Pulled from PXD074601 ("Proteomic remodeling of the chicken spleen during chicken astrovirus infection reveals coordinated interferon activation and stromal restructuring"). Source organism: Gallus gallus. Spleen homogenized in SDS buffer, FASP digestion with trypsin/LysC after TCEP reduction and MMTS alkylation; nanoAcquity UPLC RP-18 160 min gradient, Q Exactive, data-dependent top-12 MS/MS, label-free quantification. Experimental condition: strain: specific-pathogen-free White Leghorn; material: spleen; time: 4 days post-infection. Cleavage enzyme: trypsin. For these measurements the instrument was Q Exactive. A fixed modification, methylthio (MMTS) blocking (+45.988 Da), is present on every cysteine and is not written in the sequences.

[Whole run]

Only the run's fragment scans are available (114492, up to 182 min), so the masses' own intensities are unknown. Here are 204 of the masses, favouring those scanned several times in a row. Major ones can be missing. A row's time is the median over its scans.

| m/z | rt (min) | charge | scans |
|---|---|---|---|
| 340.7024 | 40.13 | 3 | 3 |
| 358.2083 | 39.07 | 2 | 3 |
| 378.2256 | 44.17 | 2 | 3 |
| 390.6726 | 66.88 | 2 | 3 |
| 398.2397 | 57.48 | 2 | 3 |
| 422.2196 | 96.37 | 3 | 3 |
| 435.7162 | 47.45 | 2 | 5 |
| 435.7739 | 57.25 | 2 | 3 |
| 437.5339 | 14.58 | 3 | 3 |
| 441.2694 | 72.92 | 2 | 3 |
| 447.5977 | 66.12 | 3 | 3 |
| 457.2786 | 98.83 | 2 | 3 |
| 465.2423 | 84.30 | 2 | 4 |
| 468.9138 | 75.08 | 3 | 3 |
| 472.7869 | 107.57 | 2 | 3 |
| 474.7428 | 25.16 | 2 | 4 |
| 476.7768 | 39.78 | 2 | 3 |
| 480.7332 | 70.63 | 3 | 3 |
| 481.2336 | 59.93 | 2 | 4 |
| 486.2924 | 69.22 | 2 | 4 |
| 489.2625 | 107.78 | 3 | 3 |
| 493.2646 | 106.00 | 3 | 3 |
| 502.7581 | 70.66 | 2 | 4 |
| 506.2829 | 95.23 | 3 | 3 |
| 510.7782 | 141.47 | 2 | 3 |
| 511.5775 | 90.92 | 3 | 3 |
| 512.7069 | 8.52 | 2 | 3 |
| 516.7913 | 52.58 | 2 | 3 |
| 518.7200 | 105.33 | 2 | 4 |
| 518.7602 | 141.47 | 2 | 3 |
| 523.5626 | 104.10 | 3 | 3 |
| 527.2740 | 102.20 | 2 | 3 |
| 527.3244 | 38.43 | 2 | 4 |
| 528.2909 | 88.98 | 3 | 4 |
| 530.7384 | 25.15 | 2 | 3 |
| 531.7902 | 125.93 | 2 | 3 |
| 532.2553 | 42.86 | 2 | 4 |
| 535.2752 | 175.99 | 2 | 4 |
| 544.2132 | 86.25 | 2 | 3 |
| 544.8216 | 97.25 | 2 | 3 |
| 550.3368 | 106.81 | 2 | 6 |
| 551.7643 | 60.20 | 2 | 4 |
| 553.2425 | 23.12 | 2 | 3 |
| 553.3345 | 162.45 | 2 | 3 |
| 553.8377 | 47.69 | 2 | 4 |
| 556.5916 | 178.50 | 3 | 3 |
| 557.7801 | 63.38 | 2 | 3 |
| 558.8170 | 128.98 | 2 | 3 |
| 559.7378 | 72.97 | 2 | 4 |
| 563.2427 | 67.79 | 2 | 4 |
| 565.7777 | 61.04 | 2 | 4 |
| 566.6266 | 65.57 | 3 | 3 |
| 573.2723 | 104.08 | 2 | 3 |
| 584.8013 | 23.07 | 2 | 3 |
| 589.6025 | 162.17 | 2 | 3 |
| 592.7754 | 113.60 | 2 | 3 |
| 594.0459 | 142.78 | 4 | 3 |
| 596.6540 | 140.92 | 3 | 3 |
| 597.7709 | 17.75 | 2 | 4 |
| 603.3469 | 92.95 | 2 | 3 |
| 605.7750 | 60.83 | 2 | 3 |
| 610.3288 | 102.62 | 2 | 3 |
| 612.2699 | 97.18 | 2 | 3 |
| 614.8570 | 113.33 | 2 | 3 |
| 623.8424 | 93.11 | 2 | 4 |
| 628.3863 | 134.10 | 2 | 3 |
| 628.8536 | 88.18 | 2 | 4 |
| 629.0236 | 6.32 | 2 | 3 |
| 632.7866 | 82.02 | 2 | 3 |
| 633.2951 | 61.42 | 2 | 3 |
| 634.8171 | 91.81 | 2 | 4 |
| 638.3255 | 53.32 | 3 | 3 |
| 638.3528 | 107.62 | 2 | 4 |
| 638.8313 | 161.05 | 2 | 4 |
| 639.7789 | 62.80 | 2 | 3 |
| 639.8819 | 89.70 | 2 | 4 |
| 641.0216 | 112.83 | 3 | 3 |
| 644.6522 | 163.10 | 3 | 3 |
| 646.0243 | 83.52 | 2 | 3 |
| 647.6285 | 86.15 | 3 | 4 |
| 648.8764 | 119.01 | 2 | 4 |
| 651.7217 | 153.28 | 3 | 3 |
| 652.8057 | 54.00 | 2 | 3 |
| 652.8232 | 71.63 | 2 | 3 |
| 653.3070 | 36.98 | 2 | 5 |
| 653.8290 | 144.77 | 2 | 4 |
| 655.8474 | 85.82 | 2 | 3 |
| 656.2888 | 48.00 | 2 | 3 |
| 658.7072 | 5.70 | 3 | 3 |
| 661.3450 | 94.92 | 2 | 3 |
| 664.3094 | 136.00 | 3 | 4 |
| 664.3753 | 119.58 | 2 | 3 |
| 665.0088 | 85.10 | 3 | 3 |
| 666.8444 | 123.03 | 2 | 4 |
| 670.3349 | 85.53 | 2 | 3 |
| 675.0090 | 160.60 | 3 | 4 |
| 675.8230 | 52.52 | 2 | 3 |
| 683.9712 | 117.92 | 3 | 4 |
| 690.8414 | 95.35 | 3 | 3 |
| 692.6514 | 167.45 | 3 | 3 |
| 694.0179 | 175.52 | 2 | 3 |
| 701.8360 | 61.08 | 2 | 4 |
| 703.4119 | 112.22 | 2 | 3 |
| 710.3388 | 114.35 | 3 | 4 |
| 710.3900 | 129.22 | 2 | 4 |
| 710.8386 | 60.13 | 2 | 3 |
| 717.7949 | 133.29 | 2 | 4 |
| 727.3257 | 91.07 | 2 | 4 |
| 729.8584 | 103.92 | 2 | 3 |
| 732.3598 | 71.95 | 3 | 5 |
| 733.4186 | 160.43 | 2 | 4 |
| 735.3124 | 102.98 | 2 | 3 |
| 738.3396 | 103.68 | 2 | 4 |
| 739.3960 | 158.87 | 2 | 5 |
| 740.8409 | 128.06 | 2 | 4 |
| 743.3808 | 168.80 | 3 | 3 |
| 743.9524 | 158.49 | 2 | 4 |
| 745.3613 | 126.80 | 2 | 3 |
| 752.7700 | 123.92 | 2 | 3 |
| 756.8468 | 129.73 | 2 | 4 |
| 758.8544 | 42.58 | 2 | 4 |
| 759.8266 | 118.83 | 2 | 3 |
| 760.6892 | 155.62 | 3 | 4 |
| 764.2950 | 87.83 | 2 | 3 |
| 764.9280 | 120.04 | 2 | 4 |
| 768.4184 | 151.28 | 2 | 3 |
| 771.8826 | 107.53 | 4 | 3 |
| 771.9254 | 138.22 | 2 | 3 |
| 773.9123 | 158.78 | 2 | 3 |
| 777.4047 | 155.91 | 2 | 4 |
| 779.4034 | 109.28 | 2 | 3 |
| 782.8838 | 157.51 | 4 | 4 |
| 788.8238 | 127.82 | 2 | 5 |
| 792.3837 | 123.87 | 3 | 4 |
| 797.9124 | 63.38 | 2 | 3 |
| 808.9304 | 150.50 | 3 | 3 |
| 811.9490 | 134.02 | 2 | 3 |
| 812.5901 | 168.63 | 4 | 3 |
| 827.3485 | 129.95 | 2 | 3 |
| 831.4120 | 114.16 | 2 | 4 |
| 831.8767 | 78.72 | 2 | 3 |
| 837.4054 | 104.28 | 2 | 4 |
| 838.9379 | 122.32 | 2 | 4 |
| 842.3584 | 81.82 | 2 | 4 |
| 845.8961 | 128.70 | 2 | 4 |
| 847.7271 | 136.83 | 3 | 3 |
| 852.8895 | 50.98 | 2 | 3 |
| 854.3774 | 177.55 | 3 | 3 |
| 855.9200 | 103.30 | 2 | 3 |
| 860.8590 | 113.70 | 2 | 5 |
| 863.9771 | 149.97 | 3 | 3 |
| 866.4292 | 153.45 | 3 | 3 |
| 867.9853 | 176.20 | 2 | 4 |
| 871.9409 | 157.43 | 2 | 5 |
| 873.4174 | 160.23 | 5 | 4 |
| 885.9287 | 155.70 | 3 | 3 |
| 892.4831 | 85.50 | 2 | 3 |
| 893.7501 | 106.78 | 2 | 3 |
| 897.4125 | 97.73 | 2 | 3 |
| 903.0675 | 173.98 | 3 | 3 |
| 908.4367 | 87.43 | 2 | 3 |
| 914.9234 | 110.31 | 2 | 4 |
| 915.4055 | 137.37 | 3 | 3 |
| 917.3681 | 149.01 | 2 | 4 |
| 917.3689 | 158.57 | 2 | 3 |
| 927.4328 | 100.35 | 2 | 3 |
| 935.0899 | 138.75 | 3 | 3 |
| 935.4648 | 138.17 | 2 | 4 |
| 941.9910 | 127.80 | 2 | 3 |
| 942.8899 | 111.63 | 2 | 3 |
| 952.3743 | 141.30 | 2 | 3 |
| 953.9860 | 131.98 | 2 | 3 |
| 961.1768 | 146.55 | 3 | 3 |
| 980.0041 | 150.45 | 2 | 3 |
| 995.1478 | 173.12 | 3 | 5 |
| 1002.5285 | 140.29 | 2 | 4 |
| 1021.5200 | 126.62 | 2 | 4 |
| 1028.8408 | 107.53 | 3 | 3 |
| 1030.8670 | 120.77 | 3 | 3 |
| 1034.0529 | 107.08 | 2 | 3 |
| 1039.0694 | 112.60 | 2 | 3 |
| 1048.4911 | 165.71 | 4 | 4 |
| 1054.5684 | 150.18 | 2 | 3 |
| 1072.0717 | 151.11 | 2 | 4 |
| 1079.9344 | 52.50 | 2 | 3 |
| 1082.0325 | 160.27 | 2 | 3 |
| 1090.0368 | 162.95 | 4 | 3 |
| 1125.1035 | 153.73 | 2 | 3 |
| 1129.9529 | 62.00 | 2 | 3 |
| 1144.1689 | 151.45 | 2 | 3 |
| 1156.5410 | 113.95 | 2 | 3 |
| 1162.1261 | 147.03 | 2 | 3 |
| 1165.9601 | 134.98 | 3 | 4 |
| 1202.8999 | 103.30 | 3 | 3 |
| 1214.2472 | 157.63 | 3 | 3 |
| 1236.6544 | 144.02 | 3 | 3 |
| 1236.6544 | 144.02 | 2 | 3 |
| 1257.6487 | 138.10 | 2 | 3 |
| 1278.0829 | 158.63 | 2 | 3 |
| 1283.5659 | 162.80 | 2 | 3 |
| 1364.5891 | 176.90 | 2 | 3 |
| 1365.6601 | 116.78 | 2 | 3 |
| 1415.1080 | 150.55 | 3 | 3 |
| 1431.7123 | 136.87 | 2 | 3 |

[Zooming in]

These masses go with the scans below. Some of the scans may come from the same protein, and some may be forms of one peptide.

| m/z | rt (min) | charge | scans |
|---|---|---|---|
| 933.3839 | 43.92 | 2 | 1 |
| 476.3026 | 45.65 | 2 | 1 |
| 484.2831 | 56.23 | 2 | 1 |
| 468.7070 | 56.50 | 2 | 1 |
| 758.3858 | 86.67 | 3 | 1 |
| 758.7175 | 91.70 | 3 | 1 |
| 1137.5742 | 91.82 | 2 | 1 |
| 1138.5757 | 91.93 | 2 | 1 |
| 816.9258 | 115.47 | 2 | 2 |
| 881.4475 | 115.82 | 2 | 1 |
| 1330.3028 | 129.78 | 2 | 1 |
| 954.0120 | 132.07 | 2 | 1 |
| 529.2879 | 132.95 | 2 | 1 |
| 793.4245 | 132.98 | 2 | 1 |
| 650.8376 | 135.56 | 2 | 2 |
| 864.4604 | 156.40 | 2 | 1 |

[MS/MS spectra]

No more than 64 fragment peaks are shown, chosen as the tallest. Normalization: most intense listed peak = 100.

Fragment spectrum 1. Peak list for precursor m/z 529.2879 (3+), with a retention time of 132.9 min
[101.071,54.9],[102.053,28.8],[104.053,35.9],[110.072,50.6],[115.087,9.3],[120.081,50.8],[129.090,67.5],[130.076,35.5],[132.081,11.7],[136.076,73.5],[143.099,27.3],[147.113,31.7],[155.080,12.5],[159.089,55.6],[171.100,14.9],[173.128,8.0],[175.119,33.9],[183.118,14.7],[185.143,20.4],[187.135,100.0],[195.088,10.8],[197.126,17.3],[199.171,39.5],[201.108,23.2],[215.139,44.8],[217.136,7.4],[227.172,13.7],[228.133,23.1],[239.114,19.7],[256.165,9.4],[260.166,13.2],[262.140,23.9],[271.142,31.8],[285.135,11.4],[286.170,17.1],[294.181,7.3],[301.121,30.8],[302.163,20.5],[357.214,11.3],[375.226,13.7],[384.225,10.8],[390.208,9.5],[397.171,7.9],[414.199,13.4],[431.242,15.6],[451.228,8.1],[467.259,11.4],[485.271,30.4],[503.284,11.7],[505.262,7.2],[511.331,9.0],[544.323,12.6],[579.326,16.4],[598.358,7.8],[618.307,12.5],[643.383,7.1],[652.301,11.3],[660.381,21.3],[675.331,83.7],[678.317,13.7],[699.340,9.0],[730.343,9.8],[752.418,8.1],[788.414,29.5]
Potential peptides: {"TIAAQLAEIGDQLDK": "99%"}
Protein: BH3-interacting domain death agonist (BID, Q8JGM8)
Fragment ions: 101.071 (Imm-Q), 147.113 (y1), 197.126 (b2-H2O), 215.139 (b2), 256.165 (int(IAA)), 262.140 (y2), 271.142 (int(AAQ)), 357.214 (b4), 375.226 (y3), 384.225 (int(IAAQ)), 414.199 (int(IGDQ)), 467.259 (b5-H2O), 485.271 (b5), 503.284 (y4), 598.358 (b6), 618.307 (y5), 675.331 (y6), 788.414 (y7)

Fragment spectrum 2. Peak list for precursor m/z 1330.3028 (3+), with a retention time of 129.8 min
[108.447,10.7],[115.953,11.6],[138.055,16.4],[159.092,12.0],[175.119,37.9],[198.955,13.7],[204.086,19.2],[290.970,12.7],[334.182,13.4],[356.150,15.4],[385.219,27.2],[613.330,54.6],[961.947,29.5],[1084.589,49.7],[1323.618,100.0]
Potential peptides: {"RLDIDQYDENRFVEEPEEAAAAEPDASPEVEALLR via the M+2 peak": "60%", "another sequence or form": "40%"}
Protein: Actin-related protein 2/3 complex subunit 5 (ARPC5L, A0A8V1AC90), if the peptide is right
Fragment ions: 175.119 (y1), 385.219 (b3), 613.330 (b5), 961.947 (b15²⁺), 1084.589 (y10), 1323.618 (precursor-H2O³⁺)

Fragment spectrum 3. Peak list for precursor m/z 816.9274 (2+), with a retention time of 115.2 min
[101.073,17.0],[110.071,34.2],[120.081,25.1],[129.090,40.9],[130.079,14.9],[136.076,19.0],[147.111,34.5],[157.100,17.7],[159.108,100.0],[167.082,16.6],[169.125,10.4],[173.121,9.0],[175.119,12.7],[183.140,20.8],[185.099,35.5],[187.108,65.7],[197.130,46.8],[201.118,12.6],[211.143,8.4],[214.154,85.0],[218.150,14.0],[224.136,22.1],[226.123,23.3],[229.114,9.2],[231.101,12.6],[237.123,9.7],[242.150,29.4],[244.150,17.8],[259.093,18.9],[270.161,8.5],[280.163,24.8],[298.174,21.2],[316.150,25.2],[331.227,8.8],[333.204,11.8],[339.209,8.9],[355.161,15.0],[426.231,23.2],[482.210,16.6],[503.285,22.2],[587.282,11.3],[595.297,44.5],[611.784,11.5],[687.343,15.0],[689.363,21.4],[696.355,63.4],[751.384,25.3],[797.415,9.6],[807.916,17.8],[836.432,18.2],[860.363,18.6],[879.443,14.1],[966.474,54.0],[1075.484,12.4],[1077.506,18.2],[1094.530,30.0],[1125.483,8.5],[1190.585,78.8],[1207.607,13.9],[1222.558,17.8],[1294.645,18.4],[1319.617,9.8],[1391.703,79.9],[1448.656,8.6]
Potential peptides: {"QLPSLQSQGVLCSVK": "99%"}
Protein: BH3-interacting domain death agonist (BID, Q8JGM8)
Fragment ions: 147.111 (y1), 187.108 (int(SV)), 211.143 (int(LP)), 214.154 (a2), 224.136 (b2-H2O), 242.150 (b2), 298.174 (int(LPS)), 426.231 (b4), 482.210 (y4), 595.297 (y5), 687.343 (y13-H2O²⁺), 696.355 (y13²⁺), 751.384 (y7), 807.916 (precursor-H2O²⁺), 879.443 (y8), 966.474 (y9), 1077.506 (y10-NH3), 1094.530 (y10), 1190.585 (y11-NH3), 1207.607 (y11), 1294.645 (y12), 1391.703 (y13)

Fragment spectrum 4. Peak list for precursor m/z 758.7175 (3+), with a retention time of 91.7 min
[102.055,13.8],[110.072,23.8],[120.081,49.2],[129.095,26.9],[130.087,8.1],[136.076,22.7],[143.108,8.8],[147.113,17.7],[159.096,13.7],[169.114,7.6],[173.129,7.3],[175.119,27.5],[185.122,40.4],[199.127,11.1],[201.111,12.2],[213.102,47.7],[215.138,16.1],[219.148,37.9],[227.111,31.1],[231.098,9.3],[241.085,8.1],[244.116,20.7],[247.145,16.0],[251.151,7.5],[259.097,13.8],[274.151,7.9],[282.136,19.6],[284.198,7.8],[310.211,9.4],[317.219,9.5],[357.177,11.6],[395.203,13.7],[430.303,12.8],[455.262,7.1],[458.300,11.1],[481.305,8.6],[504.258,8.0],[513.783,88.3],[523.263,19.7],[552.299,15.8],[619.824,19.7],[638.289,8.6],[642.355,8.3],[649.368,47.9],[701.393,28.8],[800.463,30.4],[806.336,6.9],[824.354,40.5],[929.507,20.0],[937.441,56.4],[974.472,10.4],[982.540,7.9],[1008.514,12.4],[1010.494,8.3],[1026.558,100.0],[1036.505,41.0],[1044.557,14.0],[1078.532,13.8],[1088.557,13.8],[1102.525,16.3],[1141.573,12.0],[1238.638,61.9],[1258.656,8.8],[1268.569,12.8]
Potential peptides: {"SGHLQN(deam)GELVPDPEVNEAIVR": "98%"}
Protein: BH3-interacting domain death agonist (BID, Q8JGM8)
Fragment ions: 102.055 (Imm-E), 110.072 (Imm-H), 175.119 (y1), 251.151 (int(HL)), 284.198 (int(AIV)), 310.211 (int(LVP)), 357.177 (int(LQN(deam))), 395.203 (b4), 513.783 (y9²⁺), 523.263 (b5), 619.824 (y11²⁺), 638.289 (b6), 701.393 (y6), 800.463 (y7), 806.336 (b8-H2O), 824.354 (b8), 929.507 (y8), 937.441 (b9), 1008.514 (a10), 1026.558 (y9), 1036.505 (b10), 1238.638 (y11)

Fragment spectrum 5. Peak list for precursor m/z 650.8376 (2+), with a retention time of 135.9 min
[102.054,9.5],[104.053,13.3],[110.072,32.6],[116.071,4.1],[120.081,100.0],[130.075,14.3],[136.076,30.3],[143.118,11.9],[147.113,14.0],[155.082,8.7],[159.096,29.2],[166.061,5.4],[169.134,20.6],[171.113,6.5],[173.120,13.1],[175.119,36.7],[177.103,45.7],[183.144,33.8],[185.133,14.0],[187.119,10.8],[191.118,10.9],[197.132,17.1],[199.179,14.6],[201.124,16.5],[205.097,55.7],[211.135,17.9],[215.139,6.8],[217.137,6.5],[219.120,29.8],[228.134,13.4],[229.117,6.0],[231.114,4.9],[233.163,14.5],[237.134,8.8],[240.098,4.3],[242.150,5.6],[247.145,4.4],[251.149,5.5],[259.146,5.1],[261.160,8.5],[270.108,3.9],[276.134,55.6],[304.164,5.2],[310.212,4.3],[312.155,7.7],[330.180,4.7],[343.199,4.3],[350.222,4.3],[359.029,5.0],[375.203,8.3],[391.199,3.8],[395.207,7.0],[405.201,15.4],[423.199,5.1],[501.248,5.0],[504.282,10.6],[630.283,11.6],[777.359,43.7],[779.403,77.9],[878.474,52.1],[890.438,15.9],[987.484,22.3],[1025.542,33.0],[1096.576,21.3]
Potential peptides: {"GFAFVQFVTER": "99%"}
Protein: Heterogeneous nuclear ribonucleoprotein C (HNRNPC, A0A8V0X7I3)
Fragment ions: 102.054 (Imm-E), 120.081 (Imm-F), 175.119 (y1), 177.103 (a2), 201.124 (int(VT)), 205.097 (b2), 228.134 (int(VQ)), 247.145 (int(FV)), 276.134 (b3), 304.164 (y2), 375.203 (int(FVQ)), 395.207 (a4), 423.199 (b4), 504.282 (y4), 779.403 (y6), 878.474 (y7), 1025.542 (y8), 1096.576 (y9)

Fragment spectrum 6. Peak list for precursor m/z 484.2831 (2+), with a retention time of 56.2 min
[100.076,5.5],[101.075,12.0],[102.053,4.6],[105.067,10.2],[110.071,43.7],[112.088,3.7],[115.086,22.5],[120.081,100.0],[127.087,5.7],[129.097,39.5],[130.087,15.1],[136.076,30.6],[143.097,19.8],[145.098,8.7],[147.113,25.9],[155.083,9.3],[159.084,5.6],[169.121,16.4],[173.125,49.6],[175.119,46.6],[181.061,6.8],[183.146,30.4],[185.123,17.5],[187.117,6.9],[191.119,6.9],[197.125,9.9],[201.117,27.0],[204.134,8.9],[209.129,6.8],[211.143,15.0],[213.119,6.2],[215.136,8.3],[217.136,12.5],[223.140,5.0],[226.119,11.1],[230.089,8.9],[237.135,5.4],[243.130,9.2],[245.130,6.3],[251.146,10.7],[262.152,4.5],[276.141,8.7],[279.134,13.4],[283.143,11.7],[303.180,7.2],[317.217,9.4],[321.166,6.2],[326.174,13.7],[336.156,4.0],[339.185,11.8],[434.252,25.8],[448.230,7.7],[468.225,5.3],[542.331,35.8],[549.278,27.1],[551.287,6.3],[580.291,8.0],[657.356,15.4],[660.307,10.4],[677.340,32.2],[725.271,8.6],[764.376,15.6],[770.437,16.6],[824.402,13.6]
Potential peptides: {"VPLDPQIGK via the M+1 peak": "90%"}
Protein: Nucleotide binding protein 1 (NUBP1, A0A8V0ZH90)
Fragment ions: 130.087 (y1-NH3), 147.113 (y1), 197.125 (b2), 204.134 (y2), 223.140 (y4²⁺), 317.217 (y3), 434.252 (y8²⁺), 542.331 (y5), 657.356 (y6), 770.437 (y7)

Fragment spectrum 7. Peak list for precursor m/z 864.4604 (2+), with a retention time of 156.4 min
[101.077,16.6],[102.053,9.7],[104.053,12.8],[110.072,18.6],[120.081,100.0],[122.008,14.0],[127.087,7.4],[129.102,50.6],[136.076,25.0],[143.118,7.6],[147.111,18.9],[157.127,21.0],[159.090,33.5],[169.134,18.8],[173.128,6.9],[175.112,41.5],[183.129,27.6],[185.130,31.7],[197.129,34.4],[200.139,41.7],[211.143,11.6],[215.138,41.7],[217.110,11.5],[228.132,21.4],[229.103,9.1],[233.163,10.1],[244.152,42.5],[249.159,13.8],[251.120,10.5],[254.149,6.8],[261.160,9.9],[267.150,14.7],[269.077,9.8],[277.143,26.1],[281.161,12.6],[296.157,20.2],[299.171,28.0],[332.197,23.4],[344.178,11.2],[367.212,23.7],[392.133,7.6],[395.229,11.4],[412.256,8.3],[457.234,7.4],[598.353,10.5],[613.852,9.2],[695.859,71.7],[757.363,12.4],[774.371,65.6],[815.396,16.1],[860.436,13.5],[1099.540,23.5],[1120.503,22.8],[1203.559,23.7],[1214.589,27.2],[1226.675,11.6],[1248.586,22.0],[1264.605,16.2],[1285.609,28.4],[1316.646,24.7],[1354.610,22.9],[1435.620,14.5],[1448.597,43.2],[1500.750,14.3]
Potential peptides: {"QVALLDIDICGPSIPK": "90%"}
Protein: Nucleotide binding protein 1 (NUBP1, A0A8V0ZH90)
Fragment ions: 129.102 (y1-H2O), 147.111 (y1), 200.139 (a2), 228.132 (b2), 281.161 (b3-H2O), 299.171 (b3), 395.229 (b4-NH3), 412.256 (b4), 598.353 (y6), 860.436 (y8), 1203.559 (y11), 1316.646 (y12), 1354.610 (b13-NH3), 1500.750 (y14)

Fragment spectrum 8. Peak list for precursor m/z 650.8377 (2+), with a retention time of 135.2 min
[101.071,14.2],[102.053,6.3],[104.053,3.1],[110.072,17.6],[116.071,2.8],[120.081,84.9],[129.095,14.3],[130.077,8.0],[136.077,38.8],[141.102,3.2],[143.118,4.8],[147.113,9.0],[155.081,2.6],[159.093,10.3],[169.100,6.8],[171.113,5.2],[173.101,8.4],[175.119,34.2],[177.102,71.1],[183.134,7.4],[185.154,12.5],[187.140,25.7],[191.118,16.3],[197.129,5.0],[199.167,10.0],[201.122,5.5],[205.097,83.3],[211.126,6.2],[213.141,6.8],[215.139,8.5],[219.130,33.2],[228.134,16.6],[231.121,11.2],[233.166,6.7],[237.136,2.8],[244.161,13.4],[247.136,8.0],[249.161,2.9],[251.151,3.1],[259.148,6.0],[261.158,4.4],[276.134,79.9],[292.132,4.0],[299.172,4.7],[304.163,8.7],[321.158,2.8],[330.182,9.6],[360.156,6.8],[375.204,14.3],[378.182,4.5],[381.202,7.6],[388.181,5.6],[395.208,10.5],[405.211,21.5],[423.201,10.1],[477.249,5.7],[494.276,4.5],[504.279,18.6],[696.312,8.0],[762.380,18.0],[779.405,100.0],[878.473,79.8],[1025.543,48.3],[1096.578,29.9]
The same precursor as scan 5. Shared peaks include scan 5's b4, y1, y2, y4, y6, y7, y8 and y9.
Potential peptides: {"GFAFVQFVTER": "99%"}
Protein: Heterogeneous nuclear ribonucleoprotein C (HNRNPC, A0A8V0X7I3)
Fragment ions: 101.071 (Imm-Q), 120.081 (Imm-F), 175.119 (y1), 177.102 (a2), 201.122 (int(VT)), 205.097 (b2), 228.134 (int(VQ)), 276.134 (b3), 304.163 (y2), 375.204 (int(FVQ)), 381.202 (y6-H2O²⁺), 388.181 (y3-NH3), 395.208 (a4), 405.211 (y3), 423.201 (b4), 504.279 (y4), 762.380 (y6-NH3), 779.405 (y6), 878.473 (y7), 1025.543 (y8), 1096.578 (y9)

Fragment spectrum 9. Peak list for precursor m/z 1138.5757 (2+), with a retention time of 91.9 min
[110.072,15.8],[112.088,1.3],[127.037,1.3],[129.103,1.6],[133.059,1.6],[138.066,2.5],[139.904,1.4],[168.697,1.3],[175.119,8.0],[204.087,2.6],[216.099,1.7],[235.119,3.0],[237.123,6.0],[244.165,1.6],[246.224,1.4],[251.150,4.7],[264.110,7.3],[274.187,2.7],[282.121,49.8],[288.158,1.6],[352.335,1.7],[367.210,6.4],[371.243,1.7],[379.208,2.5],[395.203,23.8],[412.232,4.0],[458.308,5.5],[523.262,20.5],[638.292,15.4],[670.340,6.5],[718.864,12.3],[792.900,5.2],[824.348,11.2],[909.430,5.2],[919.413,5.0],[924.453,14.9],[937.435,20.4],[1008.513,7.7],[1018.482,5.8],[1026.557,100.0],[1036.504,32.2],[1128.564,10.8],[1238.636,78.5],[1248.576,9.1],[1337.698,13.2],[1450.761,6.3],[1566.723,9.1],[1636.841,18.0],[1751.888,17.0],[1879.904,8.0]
Potential peptides: {"SGHLQN(deam)GELVPDPEVNEAIVR via the M+2 peak": "90%"}
Protein: BH3-interacting domain death agonist (BID, Q8JGM8)
Fragment ions: 110.072 (Imm-H), 112.088 (Imm-R-NH3), 175.119 (y1), 251.150 (int(HL)), 264.110 (b3-H2O), 274.187 (y2), 282.121 (b3), 367.210 (a4), 379.208 (int(HLQ)), 395.203 (b4), 458.308 (y4), 523.262 (b5), 638.292 (b6), 824.348 (b8), 919.413 (b9-H2O), 937.435 (b9), 1008.513 (a10), 1018.482 (b10-H2O), 1026.557 (y9), 1036.504 (b10), 1128.564 (precursor-H2O²⁺), 1238.636 (y11), 1248.576 (b12), 1337.698 (y12), 1636.841 (y15), 1751.888 (y16), 1879.904 (y17)

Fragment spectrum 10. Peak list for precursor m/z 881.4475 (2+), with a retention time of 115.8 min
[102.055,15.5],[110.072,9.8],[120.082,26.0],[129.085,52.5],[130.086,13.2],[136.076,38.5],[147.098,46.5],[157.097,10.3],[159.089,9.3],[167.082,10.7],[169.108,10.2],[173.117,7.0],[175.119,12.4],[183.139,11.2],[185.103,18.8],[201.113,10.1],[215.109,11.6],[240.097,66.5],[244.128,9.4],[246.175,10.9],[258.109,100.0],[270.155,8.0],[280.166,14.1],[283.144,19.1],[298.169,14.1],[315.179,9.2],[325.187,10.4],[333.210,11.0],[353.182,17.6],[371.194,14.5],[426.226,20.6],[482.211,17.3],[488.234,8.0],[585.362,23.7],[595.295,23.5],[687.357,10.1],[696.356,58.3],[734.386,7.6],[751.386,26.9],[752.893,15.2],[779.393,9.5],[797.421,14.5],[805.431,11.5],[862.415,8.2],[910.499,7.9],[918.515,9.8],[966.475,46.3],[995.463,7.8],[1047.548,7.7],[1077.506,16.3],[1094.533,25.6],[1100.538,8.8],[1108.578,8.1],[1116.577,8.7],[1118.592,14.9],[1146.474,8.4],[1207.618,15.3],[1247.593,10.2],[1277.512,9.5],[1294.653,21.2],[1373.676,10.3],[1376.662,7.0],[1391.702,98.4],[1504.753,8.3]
Relative to scan 3, this peptide measures about 129.04 Da heavier. The peaks in common include scan 3's y5, y7, y9, y10, y11, y12, y13 and y13²⁺. Moved by the same mass: scan 3's b2 to 371.194 (b3 here).
Potential peptides: {"EQLPSLQSQGVLCSVK": "99%"}
Protein: BH3-interacting domain death agonist (BID, Q8JGM8)
Fragment ions: 102.055 (a1), 130.086 (y1-NH3), 157.097 (int(GV)), 240.097 (b2-H2O), 258.109 (b2), 333.210 (y3), 353.182 (b3-H2O), 371.194 (b3), 482.211 (y4), 595.295 (y5), 687.357 (y13-H2O²⁺), 696.356 (y13²⁺), 751.386 (y7), 752.893 (y14²⁺), 779.393 (b7-NH3), 862.415 (y8-NH3), 966.475 (y9), 1077.506 (y10-NH3), 1094.533 (y10), 1207.618 (y11), 1294.653 (y12), 1391.702 (y13)

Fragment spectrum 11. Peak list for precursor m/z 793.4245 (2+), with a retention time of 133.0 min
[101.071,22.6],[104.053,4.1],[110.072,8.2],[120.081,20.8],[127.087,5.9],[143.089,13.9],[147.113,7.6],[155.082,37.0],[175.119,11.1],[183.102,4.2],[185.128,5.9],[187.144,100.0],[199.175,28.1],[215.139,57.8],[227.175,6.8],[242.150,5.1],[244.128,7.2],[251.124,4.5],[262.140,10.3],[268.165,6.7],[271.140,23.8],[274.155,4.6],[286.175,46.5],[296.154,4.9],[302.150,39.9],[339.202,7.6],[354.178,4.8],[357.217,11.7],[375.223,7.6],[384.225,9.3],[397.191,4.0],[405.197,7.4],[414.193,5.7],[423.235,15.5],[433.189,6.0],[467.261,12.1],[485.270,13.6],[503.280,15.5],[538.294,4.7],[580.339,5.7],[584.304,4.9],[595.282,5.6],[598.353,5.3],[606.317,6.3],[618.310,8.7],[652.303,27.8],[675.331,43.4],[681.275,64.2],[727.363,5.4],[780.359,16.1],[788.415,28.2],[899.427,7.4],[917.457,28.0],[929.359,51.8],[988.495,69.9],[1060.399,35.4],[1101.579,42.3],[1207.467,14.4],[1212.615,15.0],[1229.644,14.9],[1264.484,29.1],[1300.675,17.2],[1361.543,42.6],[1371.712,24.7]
Same neutral mass as scan 1, at another charge and at about the same time. The peaks in common include that scan's b6, y1, y2, y3, y4, y5, y6 and y7.
Potential peptides: {"TIAAQLAEIGDQLDK": "99%"}
Protein: BH3-interacting domain death agonist (BID, Q8JGM8)
Fragment ions: 101.071 (Imm-Q), 147.113 (y1), 185.128 (int(IA)), 187.144 (a2), 215.139 (b2), 242.150 (int(QL)), 244.128 (y2-H2O), 262.140 (y2), 268.165 (b3-H2O), 271.140 (int(AAQ)), 286.175 (b3), 339.202 (b4-H2O), 357.217 (b4), 375.223 (y3), 384.225 (int(IAAQ)), 467.261 (b5-H2O), 485.270 (b5), 503.280 (y4), 598.353 (b6), 606.317 (y11-H2O²⁺), 618.310 (y5), 675.331 (y6), 788.415 (y7), 917.457 (y8), 988.495 (y9), 1101.579 (y10), 1212.615 (y11-NH3), 1229.644 (y11), 1300.675 (y12), 1371.712 (y13)
Apparently also in the isolation window: IIPGFMCQGGDFTR (2+, m/z 794.36): 175.119 (y1), 227.175 (b2), 423.235 (y3), 595.282 (y5), 652.303 (y6), 780.359 (y7), 929.359 (y8), 1060.399 (y9), 1207.467 (y10), 1264.484 (y11), 1361.543 (y12)

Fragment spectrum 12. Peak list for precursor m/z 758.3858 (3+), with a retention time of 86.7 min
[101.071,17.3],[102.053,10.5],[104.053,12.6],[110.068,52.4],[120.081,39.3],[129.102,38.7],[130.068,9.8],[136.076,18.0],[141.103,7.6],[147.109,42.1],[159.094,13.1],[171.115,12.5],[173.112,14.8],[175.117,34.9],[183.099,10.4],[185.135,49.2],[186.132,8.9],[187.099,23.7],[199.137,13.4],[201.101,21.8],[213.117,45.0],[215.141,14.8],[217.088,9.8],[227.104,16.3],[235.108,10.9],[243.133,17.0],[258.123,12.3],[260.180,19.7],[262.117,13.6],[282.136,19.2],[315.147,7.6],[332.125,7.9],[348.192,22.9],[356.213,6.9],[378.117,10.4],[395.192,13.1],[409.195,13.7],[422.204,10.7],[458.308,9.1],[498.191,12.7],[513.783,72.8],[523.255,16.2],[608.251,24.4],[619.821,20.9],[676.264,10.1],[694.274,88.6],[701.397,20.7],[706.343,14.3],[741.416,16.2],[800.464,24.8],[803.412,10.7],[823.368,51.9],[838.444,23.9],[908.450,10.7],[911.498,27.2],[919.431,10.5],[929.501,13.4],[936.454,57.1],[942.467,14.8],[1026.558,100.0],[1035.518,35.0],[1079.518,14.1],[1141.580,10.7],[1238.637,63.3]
Relative to scan 4, the neutral mass is about 1.00 Da lighter. Recurring here: that scan's y1, y6, y7, y8, y9, y9²⁺, y11 and y11²⁺. Shifted by that mass: that scan's b8 to 823.368, b9 to 936.454, b10 to 1035.518.
Potential peptides: {"SGHLQNGELVPDPEVNEAIVR": "99%"}
Protein: BH3-interacting domain death agonist (BID, Q8JGM8)
Fragment ions: 101.071 (Imm-Q), 102.053 (Imm-E), 175.117 (y1), 458.308 (y4), 513.783 (y9²⁺), 523.255 (b5), 619.821 (y11²⁺), 701.397 (y6), 800.464 (y7), 823.368 (b8), 911.498 (y8-H2O), 919.431 (b9-NH3), 929.501 (y8), 936.454 (b9), 1026.558 (y9), 1035.518 (b10), 1141.580 (y10), 1238.637 (y11)

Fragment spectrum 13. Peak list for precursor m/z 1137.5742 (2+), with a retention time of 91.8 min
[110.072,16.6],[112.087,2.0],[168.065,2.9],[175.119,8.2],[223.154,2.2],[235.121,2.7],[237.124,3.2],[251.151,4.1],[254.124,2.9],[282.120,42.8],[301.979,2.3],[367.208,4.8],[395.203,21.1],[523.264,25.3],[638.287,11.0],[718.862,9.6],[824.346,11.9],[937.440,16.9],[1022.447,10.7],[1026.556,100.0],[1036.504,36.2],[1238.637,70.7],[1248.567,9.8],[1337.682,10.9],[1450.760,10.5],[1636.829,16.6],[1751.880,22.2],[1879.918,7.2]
Same neutral mass as scan 4, at another charge and at about the same time. Recurring here: that scan's b5, b6, b8, b9, b10, y1, y9 and y11.
Potential peptides: {"SGHLQN(deam)GELVPDPEVNEAIVR": "90%"}
Protein: BH3-interacting domain death agonist (BID, Q8JGM8)
Fragment ions: 110.072 (Imm-H), 112.087 (Imm-R-NH3), 175.119 (y1), 223.154 (int(HL-CO)), 251.151 (int(HL)), 254.124 (a3), 282.120 (b3), 367.208 (a4), 395.203 (b4), 523.264 (b5), 638.287 (b6), 824.346 (b8), 937.440 (b9), 1026.556 (y9), 1036.504 (b10), 1238.637 (y11), 1248.567 (b12), 1636.829 (y15), 1751.880 (y16), 1879.918 (y17)

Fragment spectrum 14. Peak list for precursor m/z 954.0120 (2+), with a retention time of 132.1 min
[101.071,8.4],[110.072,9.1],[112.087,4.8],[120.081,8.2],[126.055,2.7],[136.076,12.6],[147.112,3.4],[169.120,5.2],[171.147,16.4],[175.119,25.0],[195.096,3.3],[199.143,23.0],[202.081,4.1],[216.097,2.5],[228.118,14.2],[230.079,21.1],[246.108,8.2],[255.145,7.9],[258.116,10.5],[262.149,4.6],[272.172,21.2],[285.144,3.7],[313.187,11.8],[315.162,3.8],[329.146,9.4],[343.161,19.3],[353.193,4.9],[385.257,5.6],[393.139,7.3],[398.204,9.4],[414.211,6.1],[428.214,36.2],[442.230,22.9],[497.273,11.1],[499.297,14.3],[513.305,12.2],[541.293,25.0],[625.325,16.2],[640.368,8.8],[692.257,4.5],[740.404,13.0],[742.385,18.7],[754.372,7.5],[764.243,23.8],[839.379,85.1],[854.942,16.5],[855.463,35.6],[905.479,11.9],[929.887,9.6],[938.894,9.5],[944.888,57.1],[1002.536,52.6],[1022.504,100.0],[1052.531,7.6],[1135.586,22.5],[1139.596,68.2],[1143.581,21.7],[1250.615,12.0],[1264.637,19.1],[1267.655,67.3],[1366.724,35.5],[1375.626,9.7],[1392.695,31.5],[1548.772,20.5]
Potential peptides: {"VVNDLVQHFLNENLPR": "99%"}
Protein: BH3-interacting domain death agonist (BID, Q8JGM8)
Fragment ions: 101.071 (Imm-Q), 110.072 (Imm-H), 112.087 (Imm-R-NH3), 120.081 (Imm-F), 171.147 (a2), 175.119 (y1), 199.143 (b2), 202.081 (int(ND-CO)), 230.079 (int(ND)), 255.145 (y2-NH3), 272.172 (y2), 313.187 (b3), 329.146 (int(VND)), 343.161 (int(NDL)), 385.257 (y3), 428.214 (b4), 442.230 (int(VNDL)), 499.297 (y4), 513.305 (a5), 541.293 (b5), 625.325 (y10-H2O²⁺), 640.368 (b6), 740.404 (y12²⁺), 742.385 (y6), 854.942 (y14²⁺), 855.463 (y7), 905.479 (b8), 1002.536 (y8), 1139.596 (y9), 1250.615 (y10-NH3), 1267.655 (y10), 1366.724 (y11)
Apparently also in the isolation window: SGTIGVQELPGAFEAAGFR (2+, m/z 953.99): 246.108 (b3), 1022.504 (y10), 1135.586 (y11), 1264.637 (y12), 1392.695 (y13), 1548.772 (y15)

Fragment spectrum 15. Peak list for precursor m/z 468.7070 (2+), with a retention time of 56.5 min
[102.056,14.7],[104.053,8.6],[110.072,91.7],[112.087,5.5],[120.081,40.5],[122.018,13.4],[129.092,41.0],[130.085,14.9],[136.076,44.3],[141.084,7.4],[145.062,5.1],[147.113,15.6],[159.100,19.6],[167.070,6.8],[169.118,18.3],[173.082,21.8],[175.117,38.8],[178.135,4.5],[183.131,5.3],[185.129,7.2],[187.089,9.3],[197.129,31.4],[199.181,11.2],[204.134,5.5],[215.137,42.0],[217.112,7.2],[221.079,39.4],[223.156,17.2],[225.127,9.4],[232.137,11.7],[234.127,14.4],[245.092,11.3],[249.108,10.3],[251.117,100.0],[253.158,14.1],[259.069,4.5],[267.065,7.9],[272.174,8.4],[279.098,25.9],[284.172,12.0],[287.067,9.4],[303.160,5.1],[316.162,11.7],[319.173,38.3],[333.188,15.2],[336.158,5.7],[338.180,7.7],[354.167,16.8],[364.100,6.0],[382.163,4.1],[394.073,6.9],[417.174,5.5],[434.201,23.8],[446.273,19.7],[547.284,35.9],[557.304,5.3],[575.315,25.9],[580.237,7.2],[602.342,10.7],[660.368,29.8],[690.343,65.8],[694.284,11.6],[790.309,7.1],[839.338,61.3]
Potential peptides: {"EINFCHK": "30%", "another sequence or form": "70%"}
Protein: Nucleotide binding protein 1 (NUBP1, A0A8V0ZH90), if the peptide is right
Fragment ions: 102.056 (a1), 110.072 (Imm-H), 120.081 (Imm-F), 130.085 (y1-NH3), 147.113 (y1), 215.137 (a2), 284.172 (y2), 580.237 (y4), 694.284 (y5), 790.309 (b6)

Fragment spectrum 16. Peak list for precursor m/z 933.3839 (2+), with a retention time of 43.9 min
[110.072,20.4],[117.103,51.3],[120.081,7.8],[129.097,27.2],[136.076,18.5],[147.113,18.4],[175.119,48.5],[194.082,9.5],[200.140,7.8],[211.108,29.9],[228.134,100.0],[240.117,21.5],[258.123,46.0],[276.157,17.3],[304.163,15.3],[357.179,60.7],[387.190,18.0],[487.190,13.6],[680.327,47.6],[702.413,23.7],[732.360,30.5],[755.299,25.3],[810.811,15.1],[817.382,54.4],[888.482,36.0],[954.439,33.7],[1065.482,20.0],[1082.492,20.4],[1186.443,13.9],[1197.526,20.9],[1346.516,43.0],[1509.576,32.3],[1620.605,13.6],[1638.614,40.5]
Potential peptides: {"VQEYCDQHHFQEEK": "99%"}
Protein: Nucleotide binding protein 1 (NUBP1, A0A8V0ZH90)
Fragment ions: 110.072 (Imm-H), 120.081 (Imm-F), 136.076 (Imm-Y), 147.113 (y1), 200.140 (a2), 211.108 (b2-NH3), 228.134 (b2), 276.157 (y2), 357.179 (b3), 387.190 (y3-H2O), 680.327 (y5), 755.299 (y11²⁺), 810.811 (y12-H2O²⁺), 817.382 (y6), 954.439 (y7), 1065.482 (y8-NH3), 1082.492 (y8), 1186.443 (b9), 1197.526 (y9), 1346.516 (y10), 1509.576 (y11), 1620.605 (y12-H2O), 1638.614 (y12)

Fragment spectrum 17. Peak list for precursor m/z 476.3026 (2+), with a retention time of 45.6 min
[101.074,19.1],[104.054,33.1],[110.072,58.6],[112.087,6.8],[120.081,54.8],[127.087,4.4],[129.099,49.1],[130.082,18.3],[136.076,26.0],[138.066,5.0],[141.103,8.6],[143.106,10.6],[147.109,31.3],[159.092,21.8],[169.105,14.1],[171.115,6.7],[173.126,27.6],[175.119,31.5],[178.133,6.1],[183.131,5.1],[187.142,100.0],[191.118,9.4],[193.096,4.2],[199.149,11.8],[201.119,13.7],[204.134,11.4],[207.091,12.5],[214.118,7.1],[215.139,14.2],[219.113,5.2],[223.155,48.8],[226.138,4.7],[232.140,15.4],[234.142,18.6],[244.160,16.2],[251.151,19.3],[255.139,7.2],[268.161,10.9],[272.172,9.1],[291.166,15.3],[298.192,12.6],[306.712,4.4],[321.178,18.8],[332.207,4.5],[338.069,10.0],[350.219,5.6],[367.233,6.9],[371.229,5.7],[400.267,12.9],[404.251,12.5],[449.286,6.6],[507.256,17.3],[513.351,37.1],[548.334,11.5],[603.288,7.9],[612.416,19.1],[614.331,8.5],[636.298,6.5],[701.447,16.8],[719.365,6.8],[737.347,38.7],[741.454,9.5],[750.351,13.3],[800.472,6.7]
Potential peptides: {"HIVVVLSGK": "99%"}
Protein: Nucleotide binding protein 1 (NUBP1, A0A8V0ZH90)
Fragment ions: 110.072 (Imm-H), 204.134 (y2), 223.155 (a2), 251.151 (b2), 291.166 (y3), 332.207 (b3-H2O), 350.219 (b3), 404.251 (y4), 449.286 (b4)

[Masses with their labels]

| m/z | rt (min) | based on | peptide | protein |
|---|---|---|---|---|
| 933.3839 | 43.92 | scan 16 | VQEYCDQHHFQEEK | NUBP1 |
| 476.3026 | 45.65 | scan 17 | HIVVVLSGK | NUBP1 |
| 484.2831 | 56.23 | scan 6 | VPLDPQIGK via the M+1 peak | NUBP1 |
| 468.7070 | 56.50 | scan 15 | EINFCHK (only a guess) | NUBP1, if the peptide is right |
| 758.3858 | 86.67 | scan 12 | SGHLQNGELVPDPEVNEAIVR | BID |
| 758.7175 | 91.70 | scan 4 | SGHLQN(deam)GELVPDPEVNEAIVR | BID |
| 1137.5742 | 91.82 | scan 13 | SGHLQN(deam)GELVPDPEVNEAIVR | BID |
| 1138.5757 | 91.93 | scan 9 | SGHLQN(deam)GELVPDPEVNEAIVR via the M+2 peak | BID |
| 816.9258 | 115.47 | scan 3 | QLPSLQSQGVLCSVK | BID |
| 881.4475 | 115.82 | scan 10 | EQLPSLQSQGVLCSVK | BID |
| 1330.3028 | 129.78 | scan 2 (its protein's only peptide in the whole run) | RLDIDQYDENRFVEEPEEAAAAEPDASPEVEALLR via the M+2 peak (uncertain) | ARPC5L, if the peptide is right (rests on one peptide) |
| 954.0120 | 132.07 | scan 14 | VVNDLVQHFLNENLPR | BID |
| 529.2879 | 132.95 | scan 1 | TIAAQLAEIGDQLDK | BID |
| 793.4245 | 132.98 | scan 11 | TIAAQLAEIGDQLDK | BID |
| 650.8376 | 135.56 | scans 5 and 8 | GFAFVQFVTER | HNRNPC |
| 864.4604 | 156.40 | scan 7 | QVALLDIDICGPSIPK | NUBP1 |

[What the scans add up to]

- Scans 1, 3, 4, 9, 10, 11, 12, 13 and 14: 5 peptides of BH3-interacting domain death agonist (BID, Q8JGM8). These scans cover residues 32-47, 65-100 and 106-121 of its 193 residues.
- Scans 6, 7, 16 and 17: 4 peptides of Nucleotide binding protein 1 (NUBP1, A0A8V0ZH90). These scans cover residues 130-138, 161-176, 342-350 and 378-391 of its 393 residues. Scan 15 may belong here too.